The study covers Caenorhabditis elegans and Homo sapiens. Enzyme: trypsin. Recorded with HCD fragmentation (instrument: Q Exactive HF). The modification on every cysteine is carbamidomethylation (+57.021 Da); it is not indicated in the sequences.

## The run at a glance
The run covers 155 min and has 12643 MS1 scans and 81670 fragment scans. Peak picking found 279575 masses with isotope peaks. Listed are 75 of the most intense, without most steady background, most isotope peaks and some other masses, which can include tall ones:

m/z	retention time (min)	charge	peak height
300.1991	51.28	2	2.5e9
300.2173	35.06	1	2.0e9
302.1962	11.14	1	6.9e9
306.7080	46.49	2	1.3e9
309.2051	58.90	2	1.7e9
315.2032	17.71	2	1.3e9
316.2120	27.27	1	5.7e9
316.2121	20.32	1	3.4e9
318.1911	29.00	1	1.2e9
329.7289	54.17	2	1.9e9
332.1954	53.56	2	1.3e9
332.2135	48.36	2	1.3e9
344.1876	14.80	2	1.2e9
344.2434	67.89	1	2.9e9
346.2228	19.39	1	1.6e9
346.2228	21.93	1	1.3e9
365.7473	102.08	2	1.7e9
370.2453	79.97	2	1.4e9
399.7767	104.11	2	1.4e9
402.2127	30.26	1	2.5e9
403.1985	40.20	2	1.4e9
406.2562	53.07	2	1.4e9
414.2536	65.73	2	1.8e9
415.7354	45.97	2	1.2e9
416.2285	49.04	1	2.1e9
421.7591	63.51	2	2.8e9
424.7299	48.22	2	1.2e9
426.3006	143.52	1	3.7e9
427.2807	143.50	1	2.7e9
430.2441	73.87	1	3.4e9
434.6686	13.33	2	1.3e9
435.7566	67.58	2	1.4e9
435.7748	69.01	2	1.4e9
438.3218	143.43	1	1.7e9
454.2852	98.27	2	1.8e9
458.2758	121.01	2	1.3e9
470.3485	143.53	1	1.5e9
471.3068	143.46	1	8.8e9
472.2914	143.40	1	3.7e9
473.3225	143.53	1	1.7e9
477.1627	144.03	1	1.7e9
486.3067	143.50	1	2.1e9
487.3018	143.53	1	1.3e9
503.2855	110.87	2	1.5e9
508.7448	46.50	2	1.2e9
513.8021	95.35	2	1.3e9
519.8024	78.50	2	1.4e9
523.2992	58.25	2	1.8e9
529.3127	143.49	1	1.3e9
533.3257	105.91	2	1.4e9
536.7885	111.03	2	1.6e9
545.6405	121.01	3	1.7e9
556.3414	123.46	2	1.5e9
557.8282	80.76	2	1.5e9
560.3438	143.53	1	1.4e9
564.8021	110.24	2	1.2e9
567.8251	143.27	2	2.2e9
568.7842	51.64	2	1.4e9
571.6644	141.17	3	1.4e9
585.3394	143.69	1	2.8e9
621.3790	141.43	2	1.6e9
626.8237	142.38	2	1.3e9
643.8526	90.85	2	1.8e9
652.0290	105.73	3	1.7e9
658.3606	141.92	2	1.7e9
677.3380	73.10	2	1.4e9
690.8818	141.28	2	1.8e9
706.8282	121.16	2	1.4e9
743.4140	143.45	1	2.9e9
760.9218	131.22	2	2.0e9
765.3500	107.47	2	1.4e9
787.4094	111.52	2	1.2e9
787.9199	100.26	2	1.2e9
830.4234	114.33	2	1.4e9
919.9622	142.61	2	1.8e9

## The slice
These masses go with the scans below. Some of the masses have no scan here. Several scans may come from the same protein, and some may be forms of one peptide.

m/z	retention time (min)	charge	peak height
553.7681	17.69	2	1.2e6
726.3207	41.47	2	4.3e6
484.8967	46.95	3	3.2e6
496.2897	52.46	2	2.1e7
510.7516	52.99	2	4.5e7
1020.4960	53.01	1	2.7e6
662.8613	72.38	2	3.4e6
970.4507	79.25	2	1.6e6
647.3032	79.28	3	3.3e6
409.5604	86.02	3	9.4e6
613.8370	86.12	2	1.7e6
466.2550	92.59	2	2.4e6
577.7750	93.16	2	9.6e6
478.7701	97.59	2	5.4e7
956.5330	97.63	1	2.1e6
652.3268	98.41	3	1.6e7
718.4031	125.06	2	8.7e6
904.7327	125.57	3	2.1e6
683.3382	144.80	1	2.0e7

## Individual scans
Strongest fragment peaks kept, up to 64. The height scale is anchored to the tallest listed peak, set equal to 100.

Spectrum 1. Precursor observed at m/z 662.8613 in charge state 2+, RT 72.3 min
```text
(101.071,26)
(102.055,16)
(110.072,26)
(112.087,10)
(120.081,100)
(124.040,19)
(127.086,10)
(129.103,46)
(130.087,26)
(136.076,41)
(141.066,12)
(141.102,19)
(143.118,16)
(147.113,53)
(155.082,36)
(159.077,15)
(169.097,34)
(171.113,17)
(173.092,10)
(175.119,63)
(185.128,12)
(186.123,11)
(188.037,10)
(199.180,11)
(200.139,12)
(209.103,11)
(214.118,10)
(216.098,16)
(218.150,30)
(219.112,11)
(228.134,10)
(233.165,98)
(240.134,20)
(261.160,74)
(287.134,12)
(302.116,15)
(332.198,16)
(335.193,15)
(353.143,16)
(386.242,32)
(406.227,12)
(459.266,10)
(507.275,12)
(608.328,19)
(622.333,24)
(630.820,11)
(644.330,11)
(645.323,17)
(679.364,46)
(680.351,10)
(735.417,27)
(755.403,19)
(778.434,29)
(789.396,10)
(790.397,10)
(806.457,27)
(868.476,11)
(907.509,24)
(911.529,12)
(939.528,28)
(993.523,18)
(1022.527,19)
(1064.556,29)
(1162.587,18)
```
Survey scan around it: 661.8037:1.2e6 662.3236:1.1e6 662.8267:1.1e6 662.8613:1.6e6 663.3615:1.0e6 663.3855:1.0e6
Explained peaks:
101.071  imm. Q
120.081  imm. F
129.103  y1-H2O+
130.087  y1-NH3+
147.113  y1+
233.165  a2+
261.160  b2+
287.134  internal-ASQ
332.198  b3+
335.193  y3+
406.227  y4+
507.275  y5+
608.328  y6+
679.364  y7+
778.434  y8+
993.523  y10+
1064.556  y11+
Leading candidate: LFASQVATTATSK, secure, 99%
Protein: Short/branched chain specific acyl-CoA dehydrogenase, mitochondrial (acdh-3, O44549)

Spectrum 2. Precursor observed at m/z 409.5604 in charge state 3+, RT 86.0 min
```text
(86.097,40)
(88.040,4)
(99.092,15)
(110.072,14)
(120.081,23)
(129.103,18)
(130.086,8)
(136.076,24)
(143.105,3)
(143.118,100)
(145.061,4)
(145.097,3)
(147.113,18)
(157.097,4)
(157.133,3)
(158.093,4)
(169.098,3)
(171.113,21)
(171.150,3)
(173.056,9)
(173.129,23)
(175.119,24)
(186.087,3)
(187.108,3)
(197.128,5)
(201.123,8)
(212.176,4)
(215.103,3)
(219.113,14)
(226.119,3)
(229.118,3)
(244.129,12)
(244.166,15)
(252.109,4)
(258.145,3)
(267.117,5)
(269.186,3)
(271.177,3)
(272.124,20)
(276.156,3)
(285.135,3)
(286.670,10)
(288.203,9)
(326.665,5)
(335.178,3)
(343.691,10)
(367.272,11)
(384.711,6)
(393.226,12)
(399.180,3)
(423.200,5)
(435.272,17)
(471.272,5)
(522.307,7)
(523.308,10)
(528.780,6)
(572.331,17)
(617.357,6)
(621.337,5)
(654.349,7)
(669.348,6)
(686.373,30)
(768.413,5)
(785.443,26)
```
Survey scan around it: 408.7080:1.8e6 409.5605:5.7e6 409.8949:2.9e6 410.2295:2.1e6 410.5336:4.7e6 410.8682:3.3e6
Explained peaks:
86.097  imm. L/I
88.040  imm. D
110.072  imm. H
120.081  imm. F
129.103  internal-GV-CO
143.118  a2+
145.061  internal-DG-CO
157.097  internal-GV
158.093  y1-NH3+
171.113  b2+
173.056  internal-DG
175.119  y1+
187.108  internal-VD-CO
215.103  internal-VD
252.109  internal-NH
258.145  a3+
271.177  y2-NH3+
272.124  internal-VDG
285.135  internal-HF
286.670  y4++
288.203  y2+
335.178  y5-NH3++
343.691  y5++
384.711  y6-NH3++
393.226  y6++
399.180  internal-NHF
435.272  y3+
471.272  y8++
528.780  y9++
572.331  y4+
669.348  y5-NH3+
686.373  y5+
768.413  y6-NH3+
785.443  y6+
Leading candidate: AVDGVVNHFIR, secure, 99%
Protein: Uncharacterized protein byn-1 (byn-1, Q20932)

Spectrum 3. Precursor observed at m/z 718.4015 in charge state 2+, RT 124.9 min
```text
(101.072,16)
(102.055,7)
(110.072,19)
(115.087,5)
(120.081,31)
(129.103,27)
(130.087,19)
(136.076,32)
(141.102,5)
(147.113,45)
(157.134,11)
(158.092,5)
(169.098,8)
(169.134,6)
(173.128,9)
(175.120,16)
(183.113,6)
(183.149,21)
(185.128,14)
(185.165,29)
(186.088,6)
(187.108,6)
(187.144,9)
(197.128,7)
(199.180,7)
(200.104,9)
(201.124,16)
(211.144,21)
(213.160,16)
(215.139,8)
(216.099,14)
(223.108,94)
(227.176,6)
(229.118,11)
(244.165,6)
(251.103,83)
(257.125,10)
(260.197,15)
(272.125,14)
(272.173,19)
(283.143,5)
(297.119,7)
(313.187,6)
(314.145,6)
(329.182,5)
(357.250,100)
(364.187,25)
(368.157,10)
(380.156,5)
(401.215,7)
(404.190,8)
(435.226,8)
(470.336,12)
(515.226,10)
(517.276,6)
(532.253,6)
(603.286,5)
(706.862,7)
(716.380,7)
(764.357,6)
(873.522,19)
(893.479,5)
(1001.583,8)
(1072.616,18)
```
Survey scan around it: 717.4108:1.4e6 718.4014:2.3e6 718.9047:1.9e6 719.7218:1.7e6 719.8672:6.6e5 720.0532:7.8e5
Explained peaks:
101.072  imm. Q
120.081  imm. F
129.103  y1-H2O+
130.087  y1-NH3+
136.076  imm. Y
147.113  y1+
157.134  internal-IA-CO
158.092  internal-QG-CO
183.149  internal-IP-CO
185.128  internal-IA
186.088  internal-QG
200.104  internal-AQ
211.144  internal-IP
223.108  a2+
251.103  b2+
257.125  internal-AQG
260.197  y2+
313.187  internal-IAQ
314.145  internal-QGQ
357.250  y3+
364.187  b3+
404.190  internal-GQAF
435.226  b4+
470.336  y4+
873.522  y8+
1001.583  y9+
1072.616  y10+
Leading candidate: SYIAQGQAFIPLK, secure, 99%
Protein: Coatomer subunit epsilon (cope-1, O62246)

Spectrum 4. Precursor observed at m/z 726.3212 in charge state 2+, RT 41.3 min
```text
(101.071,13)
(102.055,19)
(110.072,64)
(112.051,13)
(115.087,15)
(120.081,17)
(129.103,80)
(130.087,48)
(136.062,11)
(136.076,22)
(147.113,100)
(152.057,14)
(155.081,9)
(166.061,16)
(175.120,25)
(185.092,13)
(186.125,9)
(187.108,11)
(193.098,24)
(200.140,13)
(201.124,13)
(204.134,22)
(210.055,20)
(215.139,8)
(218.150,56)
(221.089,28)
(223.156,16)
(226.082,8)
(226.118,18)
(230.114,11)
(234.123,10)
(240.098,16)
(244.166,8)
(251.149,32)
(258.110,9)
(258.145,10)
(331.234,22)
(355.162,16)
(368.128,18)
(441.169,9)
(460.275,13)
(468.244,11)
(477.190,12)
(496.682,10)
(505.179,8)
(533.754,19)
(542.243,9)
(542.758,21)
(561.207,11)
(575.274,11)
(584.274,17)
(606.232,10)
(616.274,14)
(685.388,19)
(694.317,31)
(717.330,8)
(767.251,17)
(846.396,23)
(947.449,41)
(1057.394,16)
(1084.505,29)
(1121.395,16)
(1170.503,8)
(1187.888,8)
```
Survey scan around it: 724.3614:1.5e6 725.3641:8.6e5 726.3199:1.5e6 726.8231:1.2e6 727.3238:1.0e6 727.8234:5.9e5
Explained peaks:
102.055  imm. E
110.072  imm. H
129.103  y1-H2O+
130.087  y1-NH3+
136.076  imm. Y
147.113  y1+
193.098  a2+
200.140  y2-H2O+
201.124  y2-NH3+
218.150  y2+
221.089  b2+
331.234  y3+
368.128  b3+
460.275  y4+
477.190  a4+
496.682  b8++
505.179  b4+
533.754  y9-H2O++
542.758  y9++
561.207  b9++
584.274  y10-CH4SO++
606.232  b5+
616.274  y10++
694.317  prec-CH4SO++
846.396  y7+
947.449  y8+
1057.394  b9-CH4SO+
1084.505  y9+
1121.395  b9+
Leading candidate: GYM[Oxidation]HTCPQ[Deamidated]ELAK, probable, 95%
Protein: Mitochondrial cytochrome c oxidase subunit VIc/VIIs domain-containing protein (cox-6c, O76367)

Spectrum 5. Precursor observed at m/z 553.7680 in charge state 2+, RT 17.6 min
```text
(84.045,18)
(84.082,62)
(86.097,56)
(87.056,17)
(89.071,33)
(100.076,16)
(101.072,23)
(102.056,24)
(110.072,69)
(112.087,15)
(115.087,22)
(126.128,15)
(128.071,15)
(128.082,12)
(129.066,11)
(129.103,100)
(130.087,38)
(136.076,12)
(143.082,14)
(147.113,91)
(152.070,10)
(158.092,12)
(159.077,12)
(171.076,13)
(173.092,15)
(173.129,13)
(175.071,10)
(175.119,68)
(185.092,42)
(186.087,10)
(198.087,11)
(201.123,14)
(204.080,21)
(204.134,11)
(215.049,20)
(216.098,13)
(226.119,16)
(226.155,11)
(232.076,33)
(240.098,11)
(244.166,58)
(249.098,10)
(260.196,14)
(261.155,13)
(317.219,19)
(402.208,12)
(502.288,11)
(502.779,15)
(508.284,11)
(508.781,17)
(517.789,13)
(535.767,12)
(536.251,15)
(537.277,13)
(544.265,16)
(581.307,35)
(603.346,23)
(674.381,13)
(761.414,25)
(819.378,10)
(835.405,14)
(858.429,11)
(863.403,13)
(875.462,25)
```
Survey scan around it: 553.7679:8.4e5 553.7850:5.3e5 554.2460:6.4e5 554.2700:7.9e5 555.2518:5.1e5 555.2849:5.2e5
Explained peaks:
84.045  imm. Q-NH3
84.082  imm. K-NH3
86.097  imm. L/I
87.056  imm. N
101.072  imm. Q
129.103  y1-H2O+
130.087  y1-NH3+
147.113  y1+
204.080  a2+
232.076  b2+
260.196  y2+
317.219  y3+
603.346  y6+
674.381  y7+
761.414  y8+
858.429  y9-NH3+
875.462  y9+
Leading candidate: ACNSASAQGLK, secure, 99%
Protein: Saposin B-type domain-containing protein (spp-10, Q18276)

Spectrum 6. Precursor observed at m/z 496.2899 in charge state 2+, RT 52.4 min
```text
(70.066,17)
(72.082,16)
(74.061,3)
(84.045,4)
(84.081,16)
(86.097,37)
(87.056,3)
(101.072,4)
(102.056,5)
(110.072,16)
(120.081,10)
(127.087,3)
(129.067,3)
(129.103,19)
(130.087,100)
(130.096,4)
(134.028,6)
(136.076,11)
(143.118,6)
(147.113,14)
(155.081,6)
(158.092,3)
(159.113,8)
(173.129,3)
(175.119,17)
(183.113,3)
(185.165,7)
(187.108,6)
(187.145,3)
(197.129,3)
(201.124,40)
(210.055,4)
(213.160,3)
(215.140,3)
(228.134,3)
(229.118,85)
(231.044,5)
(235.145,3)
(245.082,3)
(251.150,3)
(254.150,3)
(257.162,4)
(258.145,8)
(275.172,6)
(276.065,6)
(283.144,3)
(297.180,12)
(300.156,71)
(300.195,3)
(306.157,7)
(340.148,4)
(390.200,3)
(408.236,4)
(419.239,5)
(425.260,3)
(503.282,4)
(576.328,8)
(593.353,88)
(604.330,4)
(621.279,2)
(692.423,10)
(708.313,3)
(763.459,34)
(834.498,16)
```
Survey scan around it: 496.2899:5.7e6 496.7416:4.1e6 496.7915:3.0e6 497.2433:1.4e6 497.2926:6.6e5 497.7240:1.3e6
Explained peaks: no ion series assigned
Leading candidate: no confident match

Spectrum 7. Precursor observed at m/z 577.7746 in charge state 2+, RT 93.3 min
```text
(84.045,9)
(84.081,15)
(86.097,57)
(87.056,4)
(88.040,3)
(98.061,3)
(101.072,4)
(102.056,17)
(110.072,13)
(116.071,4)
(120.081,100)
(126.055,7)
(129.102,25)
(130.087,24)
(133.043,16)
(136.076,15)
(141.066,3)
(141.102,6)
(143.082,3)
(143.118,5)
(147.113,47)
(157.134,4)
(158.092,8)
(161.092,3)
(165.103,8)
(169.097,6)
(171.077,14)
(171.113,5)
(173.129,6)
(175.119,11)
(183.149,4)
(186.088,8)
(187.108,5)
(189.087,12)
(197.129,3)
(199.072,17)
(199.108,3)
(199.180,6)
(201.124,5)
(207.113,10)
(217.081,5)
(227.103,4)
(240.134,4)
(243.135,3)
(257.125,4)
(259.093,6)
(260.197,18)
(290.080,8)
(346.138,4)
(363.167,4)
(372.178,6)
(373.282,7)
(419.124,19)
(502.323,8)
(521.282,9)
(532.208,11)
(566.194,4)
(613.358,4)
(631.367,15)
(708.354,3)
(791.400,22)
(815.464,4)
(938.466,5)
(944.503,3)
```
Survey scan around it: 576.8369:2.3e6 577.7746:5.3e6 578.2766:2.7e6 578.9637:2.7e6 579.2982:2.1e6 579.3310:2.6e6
Explained peaks:
84.045  imm. E-H2O
84.081  imm. K-NH3
86.097  imm. L/I
102.056  a1+
120.081  imm. F
129.102  y1-H2O+
130.087  y1-NH3+
133.043  imm. C(cam)
147.113  y1+
189.087  a2+
199.072  b2-H2O+
217.081  b2+
243.135  internal-EL
259.093  internal-EE
260.197  y2+
290.080  internal-CE
346.138  b3-H2O+
372.178  internal-EEL
373.282  y3+
419.124  internal-CEE
502.323  y4+
532.208  internal-CEEL
566.194  internal-FCEE
613.358  y5-H2O+
631.367  y5+
791.400  y6+
938.466  y7+
Leading candidate: ESFCEELIK, secure, 99%
Protein: Saposin B-type domain-containing protein (spp-13, O17387)

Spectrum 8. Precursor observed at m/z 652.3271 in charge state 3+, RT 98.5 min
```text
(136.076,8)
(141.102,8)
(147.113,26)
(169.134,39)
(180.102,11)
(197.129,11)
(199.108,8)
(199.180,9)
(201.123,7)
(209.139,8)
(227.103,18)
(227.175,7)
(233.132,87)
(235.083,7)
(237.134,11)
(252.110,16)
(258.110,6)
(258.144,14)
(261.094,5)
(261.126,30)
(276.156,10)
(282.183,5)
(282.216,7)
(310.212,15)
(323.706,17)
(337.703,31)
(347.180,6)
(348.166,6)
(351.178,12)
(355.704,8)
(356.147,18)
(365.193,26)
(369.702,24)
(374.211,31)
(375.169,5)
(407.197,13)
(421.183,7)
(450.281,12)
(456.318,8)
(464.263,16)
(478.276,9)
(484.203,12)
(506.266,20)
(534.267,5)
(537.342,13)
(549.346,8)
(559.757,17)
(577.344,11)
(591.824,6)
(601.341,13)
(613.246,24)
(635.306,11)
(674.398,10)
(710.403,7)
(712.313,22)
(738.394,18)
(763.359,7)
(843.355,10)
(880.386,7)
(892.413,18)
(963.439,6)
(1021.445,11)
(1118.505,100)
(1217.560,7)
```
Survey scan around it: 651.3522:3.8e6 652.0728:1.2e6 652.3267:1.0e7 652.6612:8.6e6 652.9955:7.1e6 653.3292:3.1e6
Explained peaks:
147.113  y1+
197.129  b2-CH4SO+
199.108  internal-PE-CO
199.180  internal-LI-CO
209.139  internal-HV-CO
227.103  internal-PE
227.175  internal-LI
233.132  a2+
237.134  internal-HV
252.110  internal-NH
258.110  internal-EQ
258.144  y2-H2O+
261.126  b2+
276.156  y2+
310.212  b3-CH4SO+
351.178  internal-NHV
356.147  internal-PEE
365.193  internal-LNH
369.702  b6++
374.211  b3+
407.197  y3+
464.263  internal-LNHV
478.276  internal-ILNH
484.203  internal-PEEQ
506.266  y4+
537.342  b5-CH4SO+
559.757  y9++
601.341  b5+
613.246  internal-PEEQE
635.306  y5+
674.398  b6-CH4SO+
710.403  a6+
712.313  internal-PEEQEV
738.394  b6+
763.359  y6+
892.413  y7+
1021.445  y8+
1118.505  y9+
1217.560  y10+
Leading candidate: M[Oxidation]LILNHVPEEQEVMEK, secure, 99%
Protein: Saposin B-type domain-containing protein (spp-13, O17387)

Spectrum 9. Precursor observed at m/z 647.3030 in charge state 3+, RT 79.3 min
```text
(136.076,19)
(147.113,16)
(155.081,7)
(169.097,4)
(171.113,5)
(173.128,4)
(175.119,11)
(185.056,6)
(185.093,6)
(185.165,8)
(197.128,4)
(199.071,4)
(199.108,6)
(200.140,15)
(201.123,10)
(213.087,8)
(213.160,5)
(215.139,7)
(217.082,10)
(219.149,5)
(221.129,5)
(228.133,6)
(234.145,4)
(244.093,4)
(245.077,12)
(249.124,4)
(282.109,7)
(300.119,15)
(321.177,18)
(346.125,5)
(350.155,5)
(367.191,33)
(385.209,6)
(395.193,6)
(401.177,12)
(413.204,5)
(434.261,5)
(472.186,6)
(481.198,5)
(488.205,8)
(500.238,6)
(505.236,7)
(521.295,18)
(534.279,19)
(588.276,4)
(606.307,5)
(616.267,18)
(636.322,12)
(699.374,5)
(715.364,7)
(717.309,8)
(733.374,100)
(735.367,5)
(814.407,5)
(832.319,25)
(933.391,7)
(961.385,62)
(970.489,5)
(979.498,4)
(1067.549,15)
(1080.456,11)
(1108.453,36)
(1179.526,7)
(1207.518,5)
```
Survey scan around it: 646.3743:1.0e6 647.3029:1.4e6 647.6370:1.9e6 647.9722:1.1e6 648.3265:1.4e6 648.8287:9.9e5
Explained peaks:
147.113  y1+
173.128  internal-SL-CO
185.093  internal-PD-CO
197.128  internal-VP
199.071  internal-TD-H2O
201.123  internal-SL
213.087  internal-PD
217.082  internal-TD
234.145  y2+
245.077  internal-ED
300.119  b5-NH3++
321.177  y3+
346.125  internal-TDE
350.155  b6-H2O++
367.191  y7++
401.177  b3+
413.204  internal-PDSL
434.261  y4+
472.186  b8-H2O++
481.198  b8++
488.205  b4+
500.238  internal-PDSLS
521.295  y5+
588.276  a5+
616.267  b5+
636.322  y6+
715.364  y7-H2O+
717.309  b6+
733.374  y7+
933.391  a8+
961.385  b8+
979.498  y9+
1080.456  a9+
1108.453  b9+
1179.526  a10+
1207.518  b10+
Leading candidate: REDSQTDEFVPDSLSSK, secure, 99%
Protein: Uncharacterized protein byn-1 (byn-1, Q20932)

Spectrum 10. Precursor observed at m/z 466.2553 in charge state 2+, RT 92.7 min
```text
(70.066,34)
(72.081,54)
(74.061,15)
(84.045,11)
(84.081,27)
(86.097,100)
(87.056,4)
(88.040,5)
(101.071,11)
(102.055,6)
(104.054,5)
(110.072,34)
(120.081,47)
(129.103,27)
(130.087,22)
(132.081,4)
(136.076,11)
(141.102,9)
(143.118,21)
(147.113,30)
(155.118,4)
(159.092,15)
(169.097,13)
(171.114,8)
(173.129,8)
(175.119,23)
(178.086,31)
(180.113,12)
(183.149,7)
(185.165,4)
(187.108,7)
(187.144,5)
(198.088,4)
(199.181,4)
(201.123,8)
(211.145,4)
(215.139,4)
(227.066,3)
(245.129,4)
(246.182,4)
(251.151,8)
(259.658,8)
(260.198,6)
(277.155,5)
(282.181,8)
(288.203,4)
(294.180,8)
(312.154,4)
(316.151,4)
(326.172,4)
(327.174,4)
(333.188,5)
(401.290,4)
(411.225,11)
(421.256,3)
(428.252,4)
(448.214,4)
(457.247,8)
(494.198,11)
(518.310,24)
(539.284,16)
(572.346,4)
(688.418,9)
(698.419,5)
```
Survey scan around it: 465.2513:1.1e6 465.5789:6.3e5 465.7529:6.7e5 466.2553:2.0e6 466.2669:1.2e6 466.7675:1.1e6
Explained peaks:
70.066  imm. P
72.081  imm. V
84.045  imm. Q-NH3
86.097  imm. L/I
101.071  a1+
120.081  imm. F
175.119  y1+
227.066  b2-NH3+
259.658  y4++
421.256  y3+
457.247  prec-H2O++
518.310  y4+
688.418  y6+
Leading candidate: QN[Deamidated]GLPFVR, outside chance, 30%
Protein: Short/branched chain specific acyl-CoA dehydrogenase, mitochondrial (acdh-3, O44549), if the peptide is right

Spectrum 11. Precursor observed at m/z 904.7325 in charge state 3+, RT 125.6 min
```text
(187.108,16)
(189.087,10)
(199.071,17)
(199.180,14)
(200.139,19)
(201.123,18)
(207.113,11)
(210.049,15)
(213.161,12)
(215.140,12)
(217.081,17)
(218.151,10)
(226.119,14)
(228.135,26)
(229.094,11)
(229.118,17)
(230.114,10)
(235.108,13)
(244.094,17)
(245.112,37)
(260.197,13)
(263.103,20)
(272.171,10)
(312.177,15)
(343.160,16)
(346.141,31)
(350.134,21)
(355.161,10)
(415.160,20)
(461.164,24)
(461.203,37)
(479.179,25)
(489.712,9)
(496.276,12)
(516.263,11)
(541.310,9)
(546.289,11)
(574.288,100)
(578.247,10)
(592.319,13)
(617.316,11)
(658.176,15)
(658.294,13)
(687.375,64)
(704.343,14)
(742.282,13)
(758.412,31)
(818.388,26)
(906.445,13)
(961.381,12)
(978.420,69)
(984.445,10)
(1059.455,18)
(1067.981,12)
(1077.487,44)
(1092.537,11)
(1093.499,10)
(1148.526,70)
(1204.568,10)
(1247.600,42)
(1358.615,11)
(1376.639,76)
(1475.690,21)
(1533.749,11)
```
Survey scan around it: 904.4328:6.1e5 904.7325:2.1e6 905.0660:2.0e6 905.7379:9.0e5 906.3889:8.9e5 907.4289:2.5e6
Explained peaks:
189.087  a2+
199.071  b2-H2O+
201.123  internal-VE-CO
207.113  internal-SF-CO
217.081  b2+
229.094  internal-NN
229.118  internal-VE
235.108  internal-SF
244.094  internal-NE
263.103  internal-FD
312.177  y2+
343.160  internal-NVE
346.141  b3-H2O+
350.134  internal-SFD
461.164  b4-H2O+
479.179  b4+
489.712  y8++
516.263  y4+
578.247  b5+
617.316  y5+
704.343  y6+
818.388  y7+
961.381  y8-NH3+
978.420  y8+
1059.455  y19-NH3++
1067.981  y19++
1077.487  y9+
1148.526  y10+
1247.600  y11+
1358.615  y12-H2O+
1376.639  y12+
1475.690  y13+
Leading candidate: ESFDVGMNENNVEVAVCNSTGFHR, secure, 99%
Protein: Proteasome subunit alpha type-2 (pas-2, Q27488)

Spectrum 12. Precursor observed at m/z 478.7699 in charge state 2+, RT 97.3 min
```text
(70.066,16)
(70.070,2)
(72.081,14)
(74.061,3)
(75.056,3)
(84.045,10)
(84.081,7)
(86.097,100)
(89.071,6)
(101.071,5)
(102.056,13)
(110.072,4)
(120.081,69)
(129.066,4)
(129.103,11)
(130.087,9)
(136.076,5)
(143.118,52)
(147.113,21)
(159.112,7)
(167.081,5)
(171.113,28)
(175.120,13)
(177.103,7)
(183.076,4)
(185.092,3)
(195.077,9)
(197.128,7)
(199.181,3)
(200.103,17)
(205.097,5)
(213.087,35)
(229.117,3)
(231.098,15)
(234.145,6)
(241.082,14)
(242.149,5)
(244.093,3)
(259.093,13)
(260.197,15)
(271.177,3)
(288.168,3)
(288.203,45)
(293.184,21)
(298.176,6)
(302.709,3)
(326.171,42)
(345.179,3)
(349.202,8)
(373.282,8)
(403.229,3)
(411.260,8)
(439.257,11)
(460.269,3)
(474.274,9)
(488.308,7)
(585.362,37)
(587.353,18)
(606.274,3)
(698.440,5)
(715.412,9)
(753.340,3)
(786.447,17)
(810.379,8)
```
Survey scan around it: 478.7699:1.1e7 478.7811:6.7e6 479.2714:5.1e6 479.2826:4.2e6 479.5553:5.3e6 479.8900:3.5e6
Explained peaks:
70.066  imm. P
84.045  imm. E-H2O
84.081  imm. K-NH3
86.097  imm. L/I
102.056  a1+
129.103  y1-H2O+
130.087  y1-NH3+
147.113  y1+
231.098  a2+
241.082  b2-H2O+
259.093  b2+
260.197  y2+
293.184  y5++
326.171  internal-LPD
373.282  y3+
439.257  internal-LPDI
488.308  y4+
585.362  y5+
698.440  y6+
Leading candidate: EELPDIIK, probable, 95%
Protein: Saposin B-type domain-containing protein (spp-13, O17387)

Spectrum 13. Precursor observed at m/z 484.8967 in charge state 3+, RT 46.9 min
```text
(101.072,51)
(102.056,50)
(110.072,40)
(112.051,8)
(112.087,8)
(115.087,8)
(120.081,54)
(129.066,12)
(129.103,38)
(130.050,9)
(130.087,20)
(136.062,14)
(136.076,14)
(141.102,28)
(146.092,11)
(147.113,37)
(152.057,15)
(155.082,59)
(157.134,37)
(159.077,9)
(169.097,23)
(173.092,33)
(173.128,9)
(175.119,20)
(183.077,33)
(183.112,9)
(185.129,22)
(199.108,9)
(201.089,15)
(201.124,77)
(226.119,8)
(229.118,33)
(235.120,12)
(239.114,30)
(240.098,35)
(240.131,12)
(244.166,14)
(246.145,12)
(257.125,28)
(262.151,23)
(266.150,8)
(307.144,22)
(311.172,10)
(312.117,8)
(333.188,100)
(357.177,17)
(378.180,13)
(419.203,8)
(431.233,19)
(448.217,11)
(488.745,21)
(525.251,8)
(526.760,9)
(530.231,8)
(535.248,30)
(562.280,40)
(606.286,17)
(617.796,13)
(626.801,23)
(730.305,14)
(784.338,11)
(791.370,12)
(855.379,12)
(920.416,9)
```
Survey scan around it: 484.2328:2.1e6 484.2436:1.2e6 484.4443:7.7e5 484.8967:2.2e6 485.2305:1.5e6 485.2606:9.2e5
Explained peaks:
102.056  a1+
112.087  imm. R-NH3
120.081  imm. F
173.092  a2+
183.077  b2-H2O+
201.089  b2+
312.117  b3-H2O+
333.188  y3+
419.203  internal-FDR
431.233  y8++
448.217  y4+
488.745  y9++
535.248  y5+
562.280  y10++
606.286  y6+
617.796  y11-H2O++
626.801  y11++
Leading candidate: EAEFDRVASDSRA, secure, 99%
Protein: Coatomer subunit epsilon (cope-1, O62246)

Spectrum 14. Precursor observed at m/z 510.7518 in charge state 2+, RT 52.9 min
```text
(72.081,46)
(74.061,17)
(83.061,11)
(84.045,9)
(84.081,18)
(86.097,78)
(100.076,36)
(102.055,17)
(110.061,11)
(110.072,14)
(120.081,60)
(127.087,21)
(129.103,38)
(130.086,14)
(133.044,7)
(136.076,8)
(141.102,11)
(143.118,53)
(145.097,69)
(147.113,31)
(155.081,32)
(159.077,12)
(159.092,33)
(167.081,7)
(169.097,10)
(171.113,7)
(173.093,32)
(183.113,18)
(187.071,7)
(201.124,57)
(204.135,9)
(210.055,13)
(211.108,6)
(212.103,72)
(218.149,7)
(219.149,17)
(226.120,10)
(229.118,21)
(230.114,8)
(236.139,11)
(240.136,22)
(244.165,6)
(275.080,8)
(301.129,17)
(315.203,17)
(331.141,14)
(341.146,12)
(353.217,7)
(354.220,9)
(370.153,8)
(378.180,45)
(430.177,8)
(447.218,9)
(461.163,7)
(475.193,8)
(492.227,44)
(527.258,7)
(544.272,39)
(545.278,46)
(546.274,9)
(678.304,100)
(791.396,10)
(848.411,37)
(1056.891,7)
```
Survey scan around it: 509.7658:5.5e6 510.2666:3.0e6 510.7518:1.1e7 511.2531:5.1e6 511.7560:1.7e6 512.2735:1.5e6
Explained peaks:
74.061  imm. T
84.081  imm. K-NH3
86.097  imm. L/I
129.103  y1-H2O+
130.086  y1-NH3+
133.044  imm. C(cam)
143.118  internal-GI-CO
145.097  a2+
147.113  y1+
155.081  b2-H2O+
159.077  internal-TG
159.092  imm. W
171.113  internal-GI
173.093  b2+
201.124  y2-NH3+
212.103  b3-H2O+
218.149  y2+
230.114  b3+
275.080  internal-NC
301.129  internal-WN
331.141  y5-NH3++
378.180  y3+
461.163  internal-WNC
492.227  y4+
678.304  y5+
791.396  y6+
848.411  y7+
Leading candidate: ATGIWNCAK, secure, 99%
Protein: Large ribosomal subunit protein eL43 (rpl-37A, Q9U2A8)

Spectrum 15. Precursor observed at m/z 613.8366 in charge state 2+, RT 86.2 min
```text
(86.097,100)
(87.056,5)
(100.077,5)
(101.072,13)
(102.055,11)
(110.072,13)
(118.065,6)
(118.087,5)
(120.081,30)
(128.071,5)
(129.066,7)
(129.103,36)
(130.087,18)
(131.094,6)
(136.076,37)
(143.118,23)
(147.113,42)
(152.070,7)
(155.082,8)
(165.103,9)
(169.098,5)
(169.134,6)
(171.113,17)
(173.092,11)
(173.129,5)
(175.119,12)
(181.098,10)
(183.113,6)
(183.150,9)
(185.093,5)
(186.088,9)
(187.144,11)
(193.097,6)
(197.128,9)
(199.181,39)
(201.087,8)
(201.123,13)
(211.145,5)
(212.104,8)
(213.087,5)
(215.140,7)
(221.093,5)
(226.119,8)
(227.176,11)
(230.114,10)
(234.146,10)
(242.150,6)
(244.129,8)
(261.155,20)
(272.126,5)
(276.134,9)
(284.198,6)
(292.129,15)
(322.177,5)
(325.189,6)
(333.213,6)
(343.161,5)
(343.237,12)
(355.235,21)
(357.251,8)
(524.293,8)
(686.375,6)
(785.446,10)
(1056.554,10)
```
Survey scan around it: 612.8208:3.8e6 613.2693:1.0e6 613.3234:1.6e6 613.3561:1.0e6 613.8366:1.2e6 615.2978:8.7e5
Same neutral mass as scan 2, in a different charge state and at about the same time. Recurring here: that scan's b2+, y1+, y5+ and y6+.
Explained peaks:
86.097  imm. L/I
87.056  imm. N
110.072  imm. H
120.081  imm. F
143.118  a2+
171.113  b2+
175.119  y1+
272.126  internal-VDG
343.161  b4+
686.375  y5+
785.446  y6+
1056.554  y9+
Leading candidate: AVDGVVNHFIR, probable, 95%
Protein: Uncharacterized protein byn-1 (byn-1, Q20932)

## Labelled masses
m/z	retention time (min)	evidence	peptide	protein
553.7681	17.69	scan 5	ACNSASAQGLK	spp-10
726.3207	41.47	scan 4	GYM[Oxidation]HTCPQ[Deamidated]ELAK	cox-6c
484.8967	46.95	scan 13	EAEFDRVASDSRA	cope-1
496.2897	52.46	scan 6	unlabelled	-
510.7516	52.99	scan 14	ATGIWNCAK	rpl-37A
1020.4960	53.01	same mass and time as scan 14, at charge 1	ATGIWNCAK	rpl-37A
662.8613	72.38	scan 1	LFASQVATTATSK	acdh-3
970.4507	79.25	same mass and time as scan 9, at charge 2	REDSQTDEFVPDSLSSK	byn-1
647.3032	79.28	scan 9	REDSQTDEFVPDSLSSK	byn-1
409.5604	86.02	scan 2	AVDGVVNHFIR	byn-1
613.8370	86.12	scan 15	AVDGVVNHFIR	byn-1
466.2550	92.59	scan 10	QN[Deamidated]GLPFVR (only a guess)	acdh-3, if the peptide is right
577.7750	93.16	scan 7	ESFCEELIK	spp-13
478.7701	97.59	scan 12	EELPDIIK	spp-13
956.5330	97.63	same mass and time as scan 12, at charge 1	EELPDIIK	spp-13
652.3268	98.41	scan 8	M[Oxidation]LILNHVPEEQEVMEK	spp-13
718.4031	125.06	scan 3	SYIAQGQAFIPLK	cope-1
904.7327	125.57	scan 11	ESFDVGMNENNVEVAVCNSTGFHR	pas-2
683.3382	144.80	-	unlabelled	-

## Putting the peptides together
- Scans 2, 9 and 15: 2 peptides of Uncharacterized protein byn-1 (byn-1, Q20932). These scans cover residues 43-59 and 358-368 of its 449 residues.
- Scans 3 and 13: 2 peptides of Coatomer subunit epsilon (cope-1, O62246). These scans cover residues 45-57 and 280-292 of its 292 residues.
- Scans 7, 8 and 12: 3 peptides of Saposin B-type domain-containing protein (spp-13, O17387). These scans cover residues 65-80 and 93-109 of its 125 residues.